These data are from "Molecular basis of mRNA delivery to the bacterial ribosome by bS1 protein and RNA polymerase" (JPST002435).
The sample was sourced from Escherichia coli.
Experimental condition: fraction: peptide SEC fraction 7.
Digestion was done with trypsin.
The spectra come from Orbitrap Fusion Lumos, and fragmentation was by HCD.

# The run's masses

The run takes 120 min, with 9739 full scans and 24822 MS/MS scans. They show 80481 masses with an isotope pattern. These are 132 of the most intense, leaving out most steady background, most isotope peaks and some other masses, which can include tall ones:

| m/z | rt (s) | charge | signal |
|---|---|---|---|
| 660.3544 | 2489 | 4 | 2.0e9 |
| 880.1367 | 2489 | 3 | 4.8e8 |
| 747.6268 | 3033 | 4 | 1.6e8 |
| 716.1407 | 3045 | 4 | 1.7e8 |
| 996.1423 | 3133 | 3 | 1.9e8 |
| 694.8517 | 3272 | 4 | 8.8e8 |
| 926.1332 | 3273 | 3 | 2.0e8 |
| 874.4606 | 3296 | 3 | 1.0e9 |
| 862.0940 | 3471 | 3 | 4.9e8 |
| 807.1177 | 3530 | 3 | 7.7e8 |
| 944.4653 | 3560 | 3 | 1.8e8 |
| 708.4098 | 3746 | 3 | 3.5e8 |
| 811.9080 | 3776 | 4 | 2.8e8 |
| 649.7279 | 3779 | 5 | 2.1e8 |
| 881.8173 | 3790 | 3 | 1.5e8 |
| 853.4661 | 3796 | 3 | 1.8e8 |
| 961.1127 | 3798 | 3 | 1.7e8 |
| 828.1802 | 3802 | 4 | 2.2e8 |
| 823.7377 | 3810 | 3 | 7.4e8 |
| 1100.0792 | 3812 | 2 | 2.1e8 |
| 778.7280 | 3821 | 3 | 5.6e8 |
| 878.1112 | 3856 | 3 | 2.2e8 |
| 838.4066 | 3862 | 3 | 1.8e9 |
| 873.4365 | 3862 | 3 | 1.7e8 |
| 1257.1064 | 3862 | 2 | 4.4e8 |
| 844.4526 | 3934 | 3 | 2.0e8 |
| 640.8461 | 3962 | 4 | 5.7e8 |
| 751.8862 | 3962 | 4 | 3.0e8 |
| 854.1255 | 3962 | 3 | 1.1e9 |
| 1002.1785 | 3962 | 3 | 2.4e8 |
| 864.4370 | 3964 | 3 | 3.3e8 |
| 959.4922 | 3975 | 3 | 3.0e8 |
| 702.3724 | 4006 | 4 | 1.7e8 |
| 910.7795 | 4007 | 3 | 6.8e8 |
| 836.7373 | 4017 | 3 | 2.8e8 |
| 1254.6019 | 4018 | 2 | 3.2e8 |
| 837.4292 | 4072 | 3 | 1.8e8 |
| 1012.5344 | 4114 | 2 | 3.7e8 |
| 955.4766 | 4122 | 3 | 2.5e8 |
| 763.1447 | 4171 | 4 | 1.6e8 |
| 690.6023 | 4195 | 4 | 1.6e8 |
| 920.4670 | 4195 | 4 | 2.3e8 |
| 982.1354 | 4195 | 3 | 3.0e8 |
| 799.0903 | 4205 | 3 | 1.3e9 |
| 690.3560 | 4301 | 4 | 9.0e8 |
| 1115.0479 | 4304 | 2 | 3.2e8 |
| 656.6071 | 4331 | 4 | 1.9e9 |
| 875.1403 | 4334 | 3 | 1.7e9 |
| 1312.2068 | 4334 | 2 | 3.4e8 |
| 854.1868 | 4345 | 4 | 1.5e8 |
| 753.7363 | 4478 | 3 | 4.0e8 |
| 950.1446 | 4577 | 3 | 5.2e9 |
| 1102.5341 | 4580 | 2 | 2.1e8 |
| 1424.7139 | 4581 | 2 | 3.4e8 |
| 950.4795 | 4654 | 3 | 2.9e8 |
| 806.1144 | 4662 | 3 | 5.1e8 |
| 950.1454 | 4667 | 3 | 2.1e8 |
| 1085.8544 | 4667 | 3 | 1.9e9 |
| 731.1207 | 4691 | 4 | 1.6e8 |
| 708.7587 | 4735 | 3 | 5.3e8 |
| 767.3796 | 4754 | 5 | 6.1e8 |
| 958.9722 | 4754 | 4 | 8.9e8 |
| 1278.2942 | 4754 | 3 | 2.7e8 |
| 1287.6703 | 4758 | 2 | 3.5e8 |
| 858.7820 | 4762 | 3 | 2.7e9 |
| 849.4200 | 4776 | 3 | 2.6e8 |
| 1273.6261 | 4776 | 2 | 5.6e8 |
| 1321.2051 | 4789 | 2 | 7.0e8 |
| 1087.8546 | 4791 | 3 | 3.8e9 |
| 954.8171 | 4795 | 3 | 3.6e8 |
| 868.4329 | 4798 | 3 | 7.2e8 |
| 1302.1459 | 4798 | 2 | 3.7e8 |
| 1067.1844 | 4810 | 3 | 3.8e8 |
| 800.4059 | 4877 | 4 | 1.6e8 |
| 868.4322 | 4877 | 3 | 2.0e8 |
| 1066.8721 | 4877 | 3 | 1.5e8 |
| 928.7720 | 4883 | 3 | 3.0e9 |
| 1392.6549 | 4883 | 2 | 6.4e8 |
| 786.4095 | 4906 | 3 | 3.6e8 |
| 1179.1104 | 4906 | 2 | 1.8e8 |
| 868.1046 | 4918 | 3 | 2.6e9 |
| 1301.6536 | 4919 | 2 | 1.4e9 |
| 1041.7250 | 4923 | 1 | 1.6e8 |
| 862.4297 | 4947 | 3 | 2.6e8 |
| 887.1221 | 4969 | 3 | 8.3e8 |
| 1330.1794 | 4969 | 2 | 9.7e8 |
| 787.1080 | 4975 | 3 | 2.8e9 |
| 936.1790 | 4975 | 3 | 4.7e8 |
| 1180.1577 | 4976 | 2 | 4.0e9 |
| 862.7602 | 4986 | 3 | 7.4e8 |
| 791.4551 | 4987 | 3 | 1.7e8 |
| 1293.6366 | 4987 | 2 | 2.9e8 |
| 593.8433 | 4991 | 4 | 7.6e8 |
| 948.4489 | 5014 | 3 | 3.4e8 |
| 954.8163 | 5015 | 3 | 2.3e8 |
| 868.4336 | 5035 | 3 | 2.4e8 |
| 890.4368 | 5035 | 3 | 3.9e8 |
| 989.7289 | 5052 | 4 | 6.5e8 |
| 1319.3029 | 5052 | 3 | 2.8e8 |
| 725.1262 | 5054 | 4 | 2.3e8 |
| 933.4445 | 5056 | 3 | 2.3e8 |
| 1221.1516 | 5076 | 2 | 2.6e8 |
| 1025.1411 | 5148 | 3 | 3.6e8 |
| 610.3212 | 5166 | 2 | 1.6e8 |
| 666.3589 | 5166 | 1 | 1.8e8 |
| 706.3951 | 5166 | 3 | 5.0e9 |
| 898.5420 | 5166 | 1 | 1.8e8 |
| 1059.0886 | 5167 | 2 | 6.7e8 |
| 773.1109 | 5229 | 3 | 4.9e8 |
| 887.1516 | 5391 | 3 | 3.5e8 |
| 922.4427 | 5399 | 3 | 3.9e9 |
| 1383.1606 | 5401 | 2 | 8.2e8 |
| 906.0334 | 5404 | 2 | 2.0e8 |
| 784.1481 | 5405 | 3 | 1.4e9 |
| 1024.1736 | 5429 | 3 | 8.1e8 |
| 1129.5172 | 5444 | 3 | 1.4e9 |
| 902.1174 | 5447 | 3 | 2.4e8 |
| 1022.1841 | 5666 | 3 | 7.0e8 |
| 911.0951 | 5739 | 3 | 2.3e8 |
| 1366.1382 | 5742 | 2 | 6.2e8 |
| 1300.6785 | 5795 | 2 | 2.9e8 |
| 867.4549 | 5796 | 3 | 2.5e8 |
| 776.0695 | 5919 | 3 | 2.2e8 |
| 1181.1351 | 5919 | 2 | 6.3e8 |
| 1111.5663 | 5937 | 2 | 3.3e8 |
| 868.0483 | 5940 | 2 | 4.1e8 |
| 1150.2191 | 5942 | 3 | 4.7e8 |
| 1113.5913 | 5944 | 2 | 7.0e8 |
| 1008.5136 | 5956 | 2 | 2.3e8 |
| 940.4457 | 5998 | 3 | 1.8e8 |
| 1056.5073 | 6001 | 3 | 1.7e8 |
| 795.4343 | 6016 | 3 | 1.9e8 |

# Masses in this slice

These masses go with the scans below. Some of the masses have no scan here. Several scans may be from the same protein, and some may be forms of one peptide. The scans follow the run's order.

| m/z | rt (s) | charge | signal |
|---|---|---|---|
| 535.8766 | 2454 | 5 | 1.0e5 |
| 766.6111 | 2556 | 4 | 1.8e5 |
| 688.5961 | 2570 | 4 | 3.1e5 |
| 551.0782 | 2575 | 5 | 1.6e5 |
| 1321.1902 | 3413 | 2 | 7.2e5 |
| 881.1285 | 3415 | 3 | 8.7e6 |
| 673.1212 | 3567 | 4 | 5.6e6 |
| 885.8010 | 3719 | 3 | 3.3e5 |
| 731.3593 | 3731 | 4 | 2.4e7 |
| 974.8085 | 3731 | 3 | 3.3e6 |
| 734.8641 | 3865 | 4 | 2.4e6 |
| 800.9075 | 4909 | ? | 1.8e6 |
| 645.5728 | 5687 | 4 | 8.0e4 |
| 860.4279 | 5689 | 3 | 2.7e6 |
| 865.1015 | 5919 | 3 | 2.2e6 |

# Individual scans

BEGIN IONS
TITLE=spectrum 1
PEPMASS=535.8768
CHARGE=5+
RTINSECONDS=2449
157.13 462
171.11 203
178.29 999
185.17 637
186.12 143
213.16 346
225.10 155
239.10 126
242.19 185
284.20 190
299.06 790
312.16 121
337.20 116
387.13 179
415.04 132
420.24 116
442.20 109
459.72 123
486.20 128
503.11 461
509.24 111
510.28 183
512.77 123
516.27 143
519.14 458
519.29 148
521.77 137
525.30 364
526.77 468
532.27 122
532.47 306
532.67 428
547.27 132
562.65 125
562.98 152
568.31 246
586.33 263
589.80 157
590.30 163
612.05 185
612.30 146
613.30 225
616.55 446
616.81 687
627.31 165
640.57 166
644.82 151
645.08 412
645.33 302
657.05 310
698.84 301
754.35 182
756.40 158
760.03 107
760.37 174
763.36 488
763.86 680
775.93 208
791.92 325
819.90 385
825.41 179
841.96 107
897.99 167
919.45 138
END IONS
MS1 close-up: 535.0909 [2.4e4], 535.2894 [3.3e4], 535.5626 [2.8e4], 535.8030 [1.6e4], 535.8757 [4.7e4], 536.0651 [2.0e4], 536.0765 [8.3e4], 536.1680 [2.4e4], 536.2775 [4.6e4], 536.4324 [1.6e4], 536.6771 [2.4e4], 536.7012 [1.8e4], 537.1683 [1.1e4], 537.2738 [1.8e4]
Potential peptides: {"VLGKPQTDPTLEW[+31.9898]FLSHC[+57.0215]HIHK": "40%"}
Interpreted peaks: 185.17 [a2]; 213.16 [b2]; 242.19 [a3]; 420.24 [b8^2+]; 442.20 [int. PQTD]; 459.72 [y7^2+]; 509.24 [y11^3+]; 510.28 [b10-H2O^2+]; 516.27 [y8^2+]; 519.29 [b10^2+]; 532.27 [prec-H2O^5+]; 532.47 [prec-NH3^5+]; 532.67 [prec-NH3^5+ iso1]; 589.80 [y9^2+]; 590.30 [y9^2+ iso1]; 698.84 [y10^2+]; 754.35 [y11-H2O^2+]; 760.03 [y18^3+]; 760.37 [b19^3+]; 763.36 [y11^2+]; 763.86 [y11^2+ iso1]; 819.90 [y12^2+]

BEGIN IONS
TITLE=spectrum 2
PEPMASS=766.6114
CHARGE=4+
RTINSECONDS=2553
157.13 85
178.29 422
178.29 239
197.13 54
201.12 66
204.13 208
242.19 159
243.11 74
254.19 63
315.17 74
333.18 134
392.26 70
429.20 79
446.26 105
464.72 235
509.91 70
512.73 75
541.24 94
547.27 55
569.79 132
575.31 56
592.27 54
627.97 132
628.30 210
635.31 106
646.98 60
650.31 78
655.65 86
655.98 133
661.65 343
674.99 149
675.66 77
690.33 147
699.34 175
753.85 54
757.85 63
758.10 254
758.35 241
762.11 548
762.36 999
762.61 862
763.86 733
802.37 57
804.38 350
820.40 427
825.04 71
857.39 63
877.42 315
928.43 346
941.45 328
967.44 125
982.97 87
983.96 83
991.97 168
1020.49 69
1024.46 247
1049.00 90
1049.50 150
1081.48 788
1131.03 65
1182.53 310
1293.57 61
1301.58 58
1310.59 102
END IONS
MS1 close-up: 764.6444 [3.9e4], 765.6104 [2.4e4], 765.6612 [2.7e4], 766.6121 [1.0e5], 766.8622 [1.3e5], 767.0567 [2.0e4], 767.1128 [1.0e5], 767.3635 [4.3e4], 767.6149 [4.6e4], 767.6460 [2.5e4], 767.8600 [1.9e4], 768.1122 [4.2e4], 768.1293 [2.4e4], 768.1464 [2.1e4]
Potential peptides: {"AYVDRDHAPLMQEINQTGGYNDEIEGK": "99%"}
Interpreted peaks: 204.13 [y2]; 243.11 [int. NQ]; 315.17 [y3-H2O]; 333.18 [y3]; 429.20 [b7^2+]; 446.26 [y4]; 464.72 [b8^2+]; 512.73 [y9^2+]; 541.24 [y10^2+]; 547.27 [b14^3+]; 569.79 [b10^2+]; 575.31 [y5]; 627.97 [b16^3+]; 628.30 [b16^3+ iso1]; 635.31 [b11^2+]; 661.65 [b17^3+]; 690.33 [y6]; 699.34 [b12^2+]; 762.11 [prec-H2O^4+]; 762.36 [prec-NH3^4+]; 762.61 [prec-NH3^4+ iso1]; 763.86 [b13^2+]; 804.38 [y7]; 820.40 [b14^2+]; 857.39 [b7]; 877.42 [b15^2+]; 928.43 [b8]; 941.45 [b16^2+]; 967.44 [y8]; 982.97 [b17-H2O^2+]; 991.97 [b17^2+]; 1020.49 [b18^2+]; 1024.46 [y9]; 1049.00 [b19^2+]; 1049.50 [b19^2+ iso1]; 1081.48 [y10]; 1182.53 [y11]; 1293.57 [y12-NH3]; 1310.59 [y12]

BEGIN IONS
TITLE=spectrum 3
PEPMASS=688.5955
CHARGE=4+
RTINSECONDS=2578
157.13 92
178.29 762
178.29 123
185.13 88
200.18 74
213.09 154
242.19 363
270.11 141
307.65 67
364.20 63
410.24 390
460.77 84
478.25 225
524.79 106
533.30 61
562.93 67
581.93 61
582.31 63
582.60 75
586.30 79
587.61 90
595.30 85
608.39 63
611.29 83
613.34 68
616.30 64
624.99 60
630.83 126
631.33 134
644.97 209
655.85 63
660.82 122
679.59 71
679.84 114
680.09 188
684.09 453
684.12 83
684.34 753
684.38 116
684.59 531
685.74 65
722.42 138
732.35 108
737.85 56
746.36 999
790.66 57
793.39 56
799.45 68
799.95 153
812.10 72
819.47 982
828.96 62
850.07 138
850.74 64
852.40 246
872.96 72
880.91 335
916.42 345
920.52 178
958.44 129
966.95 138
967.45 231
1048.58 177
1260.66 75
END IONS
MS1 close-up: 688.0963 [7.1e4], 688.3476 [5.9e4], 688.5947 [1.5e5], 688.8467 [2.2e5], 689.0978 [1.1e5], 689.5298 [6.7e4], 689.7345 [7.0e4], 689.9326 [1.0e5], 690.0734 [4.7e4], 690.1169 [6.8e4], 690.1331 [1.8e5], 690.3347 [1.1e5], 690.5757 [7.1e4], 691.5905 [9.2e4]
Potential peptides: {"RRGEDIIDFSMGNPDGATPPHIVEK": "99%"}
Interpreted peaks: 213.09 [int. PD]; 270.11 [int. PDG]; 307.65 [b5^2+]; 364.20 [b6^2+]; 410.24 [y7^2+]; 460.77 [y8^2+]; 478.25 [b8^2+]; 524.79 [y10^2+]; 582.31 [y11^2+]; 586.30 [b10-H2O^2+]; 587.61 [b16^3+]; 595.30 [b10^2+]; 611.29 [b17^3+]; 630.83 [y12^2+]; 631.33 [y12^2+ iso1]; 644.97 [b18^3+]; 660.82 [b11^2+]; 684.09 [prec-H2O^4+]; 684.34 [prec-NH3^4+]; 684.59 [prec-NH3^4+ iso1]; 722.42 [y6]; 737.85 [b13-NH3^2+]; 746.36 [b13^2+]; 819.47 [y7]; 852.40 [b15^2+]; 880.91 [b16^2+]; 916.42 [b17^2+]; 920.52 [y8]; 958.44 [b18-NH3^2+]; 966.95 [b18^2+]; 967.45 [b18^2+ iso1]; 1048.58 [y10]; 1260.66 [y12]

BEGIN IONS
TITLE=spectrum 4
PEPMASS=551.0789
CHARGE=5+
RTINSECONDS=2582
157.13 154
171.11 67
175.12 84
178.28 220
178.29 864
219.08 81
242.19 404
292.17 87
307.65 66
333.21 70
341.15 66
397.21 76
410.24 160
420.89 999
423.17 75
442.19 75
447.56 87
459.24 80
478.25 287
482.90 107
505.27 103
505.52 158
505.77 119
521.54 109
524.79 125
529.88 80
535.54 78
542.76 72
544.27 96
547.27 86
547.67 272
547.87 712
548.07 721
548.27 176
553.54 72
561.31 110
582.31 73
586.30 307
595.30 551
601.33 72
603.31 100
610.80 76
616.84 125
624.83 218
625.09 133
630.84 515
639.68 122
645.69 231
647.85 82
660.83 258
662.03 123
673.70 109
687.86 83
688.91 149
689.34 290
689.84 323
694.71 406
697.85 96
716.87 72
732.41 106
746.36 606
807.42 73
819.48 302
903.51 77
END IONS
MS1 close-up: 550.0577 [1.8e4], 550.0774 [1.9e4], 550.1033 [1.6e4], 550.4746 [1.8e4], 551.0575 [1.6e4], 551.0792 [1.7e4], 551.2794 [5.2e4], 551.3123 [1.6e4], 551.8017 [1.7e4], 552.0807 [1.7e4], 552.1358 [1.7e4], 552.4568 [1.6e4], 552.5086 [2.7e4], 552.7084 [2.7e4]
Same neutral mass as scan 3, at another charge and at about the same time. Recurring here: scan 3's b10^2+, b11^2+, b13^2+, y7, y7^2+, y10^2+, y11^2+ and y12^2+.
Potential peptides: {"RRGEDIIDFSMGNPDGATPPHIVEK": "90%"}
Interpreted peaks: 307.65 [b5^2+]; 341.15 [int. PDGA]; 397.21 [b10^3+]; 410.24 [y7^2+]; 420.89 [y12^3+]; 423.17 [int. FSMG]; 442.19 [int. PDGAT]; 478.25 [b8^2+]; 524.79 [y10^2+]; 547.67 [prec-NH3^5+]; 547.87 [prec-NH3^5+ iso1]; 548.07 [prec-NH3^5+ iso2]; 548.27 [prec-NH3^5+ iso3]; 582.31 [y11^2+]; 586.30 [b10-H2O^2+]; 595.30 [b10^2+]; 630.84 [y12^2+]; 660.83 [b11^2+]; 687.86 [y13^2+]; 689.34 [b12^2+]; 689.84 [b12^2+ iso1]; 746.36 [b13^2+]; 819.48 [y7]

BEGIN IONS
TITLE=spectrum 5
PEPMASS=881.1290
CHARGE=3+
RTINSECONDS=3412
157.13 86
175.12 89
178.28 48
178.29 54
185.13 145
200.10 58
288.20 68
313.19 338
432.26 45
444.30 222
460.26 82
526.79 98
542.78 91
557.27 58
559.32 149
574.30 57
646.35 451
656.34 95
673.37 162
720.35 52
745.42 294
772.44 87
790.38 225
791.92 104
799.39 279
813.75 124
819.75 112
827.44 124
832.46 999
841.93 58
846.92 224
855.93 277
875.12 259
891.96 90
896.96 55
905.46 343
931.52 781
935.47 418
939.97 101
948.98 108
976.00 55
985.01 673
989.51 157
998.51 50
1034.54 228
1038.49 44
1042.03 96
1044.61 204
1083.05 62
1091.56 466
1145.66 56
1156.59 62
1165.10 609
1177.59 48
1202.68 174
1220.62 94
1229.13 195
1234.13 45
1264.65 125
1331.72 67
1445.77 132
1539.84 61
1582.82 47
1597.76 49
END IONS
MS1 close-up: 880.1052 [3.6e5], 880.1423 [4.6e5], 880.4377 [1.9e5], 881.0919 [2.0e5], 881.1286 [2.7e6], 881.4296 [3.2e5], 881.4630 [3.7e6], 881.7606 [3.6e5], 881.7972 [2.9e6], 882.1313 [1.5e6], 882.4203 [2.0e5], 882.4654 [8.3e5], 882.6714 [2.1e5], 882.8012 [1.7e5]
Potential peptides: {"IAQFNVVSEAHNEGTIVSVSDGVIR": "99%"}
Interpreted peaks: 157.13 [a2]; 175.12 [y1]; 185.13 [b2]; 200.10 [int. AQ]; 288.20 [y2]; 313.19 [b3]; 432.26 [a4]; 444.30 [y4]; 460.26 [b4]; 557.27 [b5-NH3]; 559.32 [y5]; 574.30 [b5]; 646.35 [y6]; 656.34 [b6-NH3]; 673.37 [b6]; 720.35 [b13^2+]; 745.42 [y7]; 772.44 [b7]; 790.38 [b15-H2O^2+]; 791.92 [y15^2+]; 799.39 [b15^2+]; 819.75 [y23^3+]; 827.44 [y16^2+]; 832.46 [y8]; 846.92 [b16-H2O^2+]; 855.93 [b16^2+]; 875.12 [prec-H2O^3+]; 891.96 [y17^2+]; 896.96 [b17-NH3^2+]; 905.46 [b17^2+]; 931.52 [y9]; 935.47 [y18^2+]; 939.97 [b18-H2O^2+]; 948.98 [b18^2+]; 976.00 [y19-H2O^2+]; 985.01 [y19^2+]; 989.51 [b19-H2O^2+]; 998.51 [b19^2+]; 1034.54 [y20^2+]; 1042.03 [b20^2+]; 1044.61 [y10]; 1083.05 [y21-NH3^2+]; 1091.56 [y21^2+]; 1145.66 [y11]; 1156.59 [y22-NH3^2+]; 1165.10 [y22^2+]; 1177.59 [b23^2+]; 1202.68 [y12]; 1220.62 [y23-NH3^2+]; 1229.13 [y23^2+]; 1234.13 [b24^2+]; 1264.65 [y24^2+]; 1331.72 [y13]; 1445.77 [y14]; 1582.82 [y15]; 1597.76 [b15]

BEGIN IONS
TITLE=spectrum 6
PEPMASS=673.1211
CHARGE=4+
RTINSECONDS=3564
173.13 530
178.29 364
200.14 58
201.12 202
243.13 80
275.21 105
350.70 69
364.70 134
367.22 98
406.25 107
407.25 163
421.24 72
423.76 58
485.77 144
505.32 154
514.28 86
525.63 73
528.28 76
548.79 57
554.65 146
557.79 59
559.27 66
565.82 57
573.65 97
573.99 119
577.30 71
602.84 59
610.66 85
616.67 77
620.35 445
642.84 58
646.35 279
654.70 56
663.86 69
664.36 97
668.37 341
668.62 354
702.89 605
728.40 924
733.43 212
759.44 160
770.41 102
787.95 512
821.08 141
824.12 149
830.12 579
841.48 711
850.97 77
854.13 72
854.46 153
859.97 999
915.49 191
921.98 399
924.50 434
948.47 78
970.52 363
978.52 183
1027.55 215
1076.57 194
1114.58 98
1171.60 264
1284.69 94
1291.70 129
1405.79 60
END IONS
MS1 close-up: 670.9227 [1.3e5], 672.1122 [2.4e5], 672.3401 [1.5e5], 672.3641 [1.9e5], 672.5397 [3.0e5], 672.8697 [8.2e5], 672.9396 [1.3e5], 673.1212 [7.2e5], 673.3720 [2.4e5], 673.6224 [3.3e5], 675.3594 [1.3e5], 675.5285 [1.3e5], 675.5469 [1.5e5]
Potential peptides: no confident match

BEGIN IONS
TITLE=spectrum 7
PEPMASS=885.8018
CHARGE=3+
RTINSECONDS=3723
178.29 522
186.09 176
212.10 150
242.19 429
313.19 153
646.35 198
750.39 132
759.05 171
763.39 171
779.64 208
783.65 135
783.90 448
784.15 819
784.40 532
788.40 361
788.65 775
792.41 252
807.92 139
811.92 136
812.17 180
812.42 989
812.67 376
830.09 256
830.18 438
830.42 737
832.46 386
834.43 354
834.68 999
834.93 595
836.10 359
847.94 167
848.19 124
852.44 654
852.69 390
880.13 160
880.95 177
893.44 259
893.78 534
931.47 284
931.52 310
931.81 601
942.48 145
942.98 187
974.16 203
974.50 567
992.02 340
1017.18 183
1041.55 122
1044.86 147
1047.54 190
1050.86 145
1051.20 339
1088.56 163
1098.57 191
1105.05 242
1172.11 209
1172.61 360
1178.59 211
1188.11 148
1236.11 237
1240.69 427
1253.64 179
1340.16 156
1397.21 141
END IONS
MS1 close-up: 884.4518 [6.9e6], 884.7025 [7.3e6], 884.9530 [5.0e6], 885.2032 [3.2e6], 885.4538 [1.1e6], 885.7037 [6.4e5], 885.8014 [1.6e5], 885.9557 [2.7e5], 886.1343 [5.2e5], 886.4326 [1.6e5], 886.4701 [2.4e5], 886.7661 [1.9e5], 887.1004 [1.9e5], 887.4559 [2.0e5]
Potential peptides: {"IAQFNVVSEAHNE[+14.0157]GTIVSVSDGVIR": "25%", "IAQFNVVSE[+14.0157]AHNEGTIVSVSDGVIR": "10%"}
Interpreted peaks under the best match: 313.19 [b3]; 646.35 [y6]; 832.46 [y8]; 880.13 [prec-NH3^3+]; 931.52 [y9]; 942.48 [y18^2+]; 942.98 [y18^2+ iso1]; 992.02 [y19^2+]; 1041.55 [y20^2+]; 1098.57 [y21^2+]; 1172.11 [y22^2+]; 1172.61 [y22^2+ iso1]

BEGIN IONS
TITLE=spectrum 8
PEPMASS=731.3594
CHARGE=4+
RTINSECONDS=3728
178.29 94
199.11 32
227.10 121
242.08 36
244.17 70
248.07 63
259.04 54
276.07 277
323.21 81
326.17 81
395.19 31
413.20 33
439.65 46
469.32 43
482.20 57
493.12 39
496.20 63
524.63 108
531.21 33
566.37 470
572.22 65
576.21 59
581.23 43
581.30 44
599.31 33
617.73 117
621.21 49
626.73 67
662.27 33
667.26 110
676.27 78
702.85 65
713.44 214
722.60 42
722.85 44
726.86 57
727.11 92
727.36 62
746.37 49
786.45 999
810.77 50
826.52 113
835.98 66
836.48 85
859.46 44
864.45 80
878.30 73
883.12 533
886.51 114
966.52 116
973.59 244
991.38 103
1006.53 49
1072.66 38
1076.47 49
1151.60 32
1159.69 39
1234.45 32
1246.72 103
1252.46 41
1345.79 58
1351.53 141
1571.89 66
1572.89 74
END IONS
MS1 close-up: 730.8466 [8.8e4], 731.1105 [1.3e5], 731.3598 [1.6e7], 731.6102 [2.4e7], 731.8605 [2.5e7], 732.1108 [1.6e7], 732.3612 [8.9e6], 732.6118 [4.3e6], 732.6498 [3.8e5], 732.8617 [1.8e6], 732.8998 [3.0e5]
Potential peptides: {"DC[+57.0215]GC[+57.0215]KPC[+57.0215]IC[+57.0215]TVPEVSSVFIFPPKPK": "99%"}
Interpreted peaks: 199.11 [int. PE-CO]; 227.10 [int. PE]; 244.17 [y2]; 248.07 [a2]; 276.07 [b2]; 323.21 [int. PPK]; 326.17 [int. VPE]; 413.20 [int. PEVS]; 439.65 [b7^2+]; 469.32 [y4]; 493.12 [b4]; 496.20 [b8^2+]; 524.63 [y14^3+]; 531.21 [int. PC[+57.0215]IC[+57.0215]]; 566.37 [y5]; 576.21 [b9^2+]; 599.31 [int. PEVSSV]; 617.73 [b10-H2O^2+]; 621.21 [b5]; 626.73 [b10^2+]; 667.26 [b11-H2O^2+]; 676.27 [b11^2+]; 713.44 [y6]; 726.86 [prec-H2O^4+]; 727.11 [prec-NH3^4+]; 727.36 [prec-NH3^4+ iso1]; 786.45 [y14^2+]; 810.77 [y21^3+]; 826.52 [y7]; 835.98 [y15^2+]; 836.48 [y15^2+ iso1]; 878.30 [b7]; 883.12 [y23^3+]; 886.51 [y16^2+]; 966.52 [y17^2+]; 973.59 [y8]; 991.38 [b8]; 1072.66 [y9]; 1151.60 [y20^2+]; 1159.69 [y10]; 1234.45 [b10-H2O]; 1246.72 [y11]; 1252.46 [b10]; 1345.79 [y12]; 1351.53 [b11]; 1571.89 [y14]; 1572.89 [y14 iso1]

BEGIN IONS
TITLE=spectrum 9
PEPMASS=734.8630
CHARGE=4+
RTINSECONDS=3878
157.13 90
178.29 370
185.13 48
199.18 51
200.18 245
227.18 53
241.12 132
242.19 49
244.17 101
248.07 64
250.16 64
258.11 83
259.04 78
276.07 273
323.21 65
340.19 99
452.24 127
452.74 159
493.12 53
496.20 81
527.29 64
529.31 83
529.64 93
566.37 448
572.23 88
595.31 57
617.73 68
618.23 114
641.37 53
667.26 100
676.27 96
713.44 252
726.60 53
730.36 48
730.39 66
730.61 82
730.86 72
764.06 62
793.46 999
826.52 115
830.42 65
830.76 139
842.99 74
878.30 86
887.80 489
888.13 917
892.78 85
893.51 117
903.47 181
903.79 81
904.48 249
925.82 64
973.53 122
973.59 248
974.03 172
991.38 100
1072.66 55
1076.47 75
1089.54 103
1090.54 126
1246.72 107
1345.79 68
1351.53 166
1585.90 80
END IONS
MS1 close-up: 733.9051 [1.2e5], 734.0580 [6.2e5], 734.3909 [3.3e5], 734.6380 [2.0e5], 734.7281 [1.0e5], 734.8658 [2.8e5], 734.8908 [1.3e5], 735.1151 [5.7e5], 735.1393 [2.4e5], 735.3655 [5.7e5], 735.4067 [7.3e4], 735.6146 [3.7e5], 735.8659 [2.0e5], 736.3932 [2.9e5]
Against scan 8, this peptide measures about 14.01 Da heavier. Recurring here: that scan's y2, y5, y6, y7, y8, y9, y11 and y12. Moved by the same mass, divided by the ion's charge: scan 8's y14 to 1585.90, y14^2+ to 793.46, y14^3+ to 529.31, y15^2+ to 842.99, y16^2+ to 893.51.
Potential peptides: {"DC[+57.0215]GC[+57.0215]KPC[+57.0215]IC[+57.0215]TVPE[+14.0157]VSSVFIFPPKPK": "85%"}
Interpreted peaks: 241.12 [int. PE[+14.0157]]; 244.17 [y2]; 248.07 [a2]; 276.07 [b2]; 323.21 [int. PPK]; 340.19 [int. VPE[+14.0157]]; 493.12 [b4]; 496.20 [b8^2+]; 529.31 [y14^3+]; 529.64 [y14^3+ iso1]; 566.37 [y5]; 617.73 [b10-H2O^2+]; 667.26 [b11-H2O^2+]; 676.27 [b11^2+]; 713.44 [y6]; 730.36 [prec-H2O^4+]; 730.61 [prec-NH3^4+]; 730.86 [prec-NH3^4+ iso1]; 793.46 [y14^2+]; 826.52 [y7]; 842.99 [y15^2+]; 878.30 [b7]; 887.80 [y23^3+]; 888.13 [y23^3+ iso1]; 893.51 [y16^2+]; 973.53 [y17^2+]; 973.59 [y8]; 974.03 [y17^2+ iso1]; 991.38 [b8]; 1072.66 [y9]; 1246.72 [y11]; 1345.79 [y12]; 1351.53 [b11]; 1585.90 [y14]

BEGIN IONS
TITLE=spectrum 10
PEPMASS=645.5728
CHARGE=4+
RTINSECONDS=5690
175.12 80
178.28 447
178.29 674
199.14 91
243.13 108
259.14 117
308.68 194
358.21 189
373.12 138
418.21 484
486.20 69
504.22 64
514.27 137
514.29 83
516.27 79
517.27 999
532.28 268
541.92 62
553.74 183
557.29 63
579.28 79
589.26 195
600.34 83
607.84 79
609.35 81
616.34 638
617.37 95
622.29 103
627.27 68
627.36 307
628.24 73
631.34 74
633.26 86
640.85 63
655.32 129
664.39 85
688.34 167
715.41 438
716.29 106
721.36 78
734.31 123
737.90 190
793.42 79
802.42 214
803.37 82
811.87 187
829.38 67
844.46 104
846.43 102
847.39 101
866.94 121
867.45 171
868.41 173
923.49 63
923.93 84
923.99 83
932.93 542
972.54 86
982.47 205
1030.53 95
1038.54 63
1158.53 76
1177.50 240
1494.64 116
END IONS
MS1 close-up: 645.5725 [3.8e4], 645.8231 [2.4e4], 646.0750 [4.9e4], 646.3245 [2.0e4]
Potential peptides: {"EC[+57.0215]TLETLEEM[+15.9949]LEKLEVVVNER": "99%"}
Interpreted peaks: 175.12 [y1]; 199.14 [int. VV]; 243.13 [int. LE]; 259.14 [y4^2+]; 308.68 [y5^2+]; 358.21 [y6^2+]; 373.12 [b3-H2O]; 418.21 [y3]; 486.20 [b4-H2O]; 504.22 [b4]; 517.27 [y4]; 607.84 [y10^2+]; 616.34 [y5]; 633.26 [b5]; 664.39 [y11^2+]; 715.41 [y6]; 716.29 [b6-H2O]; 734.31 [b6]; 737.90 [y12^2+]; 793.42 [y13-H2O^2+]; 802.42 [y13^2+]; 811.87 [b13^2+]; 829.38 [b7-H2O]; 844.46 [y7]; 847.39 [b7]; 866.94 [y14^2+]; 867.45 [y14^2+ iso1]; 868.41 [b14^2+]; 923.49 [y15^2+]; 923.93 [b15-H2O^2+]; 923.99 [y15^2+ iso1]; 932.93 [b15^2+]; 982.47 [b16^2+]; 1038.54 [y17^2+]; 1494.64 [b12]

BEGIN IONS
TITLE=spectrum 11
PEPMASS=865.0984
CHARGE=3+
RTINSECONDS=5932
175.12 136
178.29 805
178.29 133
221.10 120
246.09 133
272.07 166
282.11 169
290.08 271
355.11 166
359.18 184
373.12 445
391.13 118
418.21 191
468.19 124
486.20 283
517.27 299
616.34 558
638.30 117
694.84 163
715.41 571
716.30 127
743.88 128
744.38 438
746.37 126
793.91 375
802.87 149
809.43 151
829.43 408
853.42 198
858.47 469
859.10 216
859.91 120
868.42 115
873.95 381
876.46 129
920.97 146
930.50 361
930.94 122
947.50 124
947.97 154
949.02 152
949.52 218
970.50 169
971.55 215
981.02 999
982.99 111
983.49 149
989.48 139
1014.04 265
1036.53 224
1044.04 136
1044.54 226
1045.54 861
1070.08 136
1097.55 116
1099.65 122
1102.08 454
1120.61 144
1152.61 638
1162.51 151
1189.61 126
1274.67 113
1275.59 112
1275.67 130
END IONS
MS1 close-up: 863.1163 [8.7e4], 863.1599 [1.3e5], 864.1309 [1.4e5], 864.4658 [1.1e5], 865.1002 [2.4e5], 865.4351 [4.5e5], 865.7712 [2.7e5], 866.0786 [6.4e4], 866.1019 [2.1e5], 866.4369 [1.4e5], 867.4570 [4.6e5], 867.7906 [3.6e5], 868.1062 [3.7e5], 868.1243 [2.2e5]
Compared with scan 10, the neutral mass is about 14.01 Da heavier. Recurring here: scan 10's b14^2+, y1, y3, y4, y5 and y6. Shifted by that mass, divided by the ion's charge: scan 10's b16^2+ to 989.48, y7 to 858.47, y13^2+ to 809.43, y14^2+ to 873.95, y15^2+ to 930.50.
Potential peptides: {"EC[+57.0215]TLETLEEM[+15.9949]LEKLE[+14.0157]VVVNER": "90%"}
Interpreted peaks: 175.12 [y1]; 272.07 [b2-H2O]; 290.08 [b2]; 373.12 [b3-H2O]; 391.13 [b3]; 418.21 [y3]; 486.20 [b4-H2O]; 517.27 [y4]; 616.34 [y5]; 715.41 [y6]; 716.30 [b6-H2O]; 802.87 [b13-H2O^2+]; 809.43 [y13^2+]; 858.47 [y7]; 859.10 [prec-H2O^3+]; 859.91 [b14-NH3^2+]; 868.42 [b14^2+]; 873.95 [y14^2+]; 930.50 [y15^2+]; 930.94 [b15-H2O^2+]; 949.02 [y16-CH4SO^2+]; 949.52 [y16-CH4SO^2+ iso1]; 971.55 [y8]; 981.02 [y16^2+]; 989.48 [b16^2+]; 1036.53 [y17-H2O^2+]; 1045.54 [y17^2+]; 1070.08 [y18-CH4SO^2+]; 1099.65 [y9]; 1102.08 [y18^2+]; 1120.61 [y19-CH4SO^2+]; 1152.61 [y19^2+]

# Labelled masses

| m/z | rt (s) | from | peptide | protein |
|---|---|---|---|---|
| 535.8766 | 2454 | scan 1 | VLGKPQTDPTLEW[+31.9898]FLSHC[+57.0215]HIHK (only a guess) | crp, if the peptide is right |
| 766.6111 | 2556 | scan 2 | AYVDRDHAPLMQEINQTGGYNDEIEGK | atpA |
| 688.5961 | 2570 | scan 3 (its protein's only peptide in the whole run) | RRGEDIIDFSMGNPDGATPPHIVEK | alaC (rests on one peptide) |
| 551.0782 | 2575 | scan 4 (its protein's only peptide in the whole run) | RRGEDIIDFSMGNPDGATPPHIVEK | alaC (rests on one peptide) |
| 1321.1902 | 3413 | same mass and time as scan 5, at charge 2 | IAQFNVVSEAHNEGTIVSVSDGVIR | atpA |
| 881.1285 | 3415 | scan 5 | IAQFNVVSEAHNEGTIVSVSDGVIR | atpA |
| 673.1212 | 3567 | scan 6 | no label | - |
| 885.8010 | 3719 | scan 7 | IAQFNVVSEAHNE[+14.0157]GTIVSVSDGVIR (only a guess) | atpA, if the peptide is right |
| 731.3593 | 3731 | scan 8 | DC[+57.0215]GC[+57.0215]KPC[+57.0215]IC[+57.0215]TVPEVSSVFIFPPKPK | - |
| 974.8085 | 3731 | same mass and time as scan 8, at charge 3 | DC[+57.0215]GC[+57.0215]KPC[+57.0215]IC[+57.0215]TVPEVSSVFIFPPKPK | - |
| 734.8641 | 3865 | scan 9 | DC[+57.0215]GC[+57.0215]KPC[+57.0215]IC[+57.0215]TVPE[+14.0157]VSSVFIFPPKPK | - |
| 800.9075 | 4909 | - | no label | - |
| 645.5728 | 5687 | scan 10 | EC[+57.0215]TLETLEEM[+15.9949]LEKLEVVVNER | hns |
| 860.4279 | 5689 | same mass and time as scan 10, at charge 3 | EC[+57.0215]TLETLEEM[+15.9949]LEKLEVVVNER | hns |
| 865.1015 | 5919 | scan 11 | EC[+57.0215]TLETLEEM[+15.9949]LEKLE[+14.0157]VVVNER | hns |

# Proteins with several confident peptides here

- Scans 2 and 5: 2 peptides of ATP synthase subunit alpha (atpA, P0ABB2). These scans cover residues 16-40 and 473-499 of its 513 residues. Scan 7 may belong here too.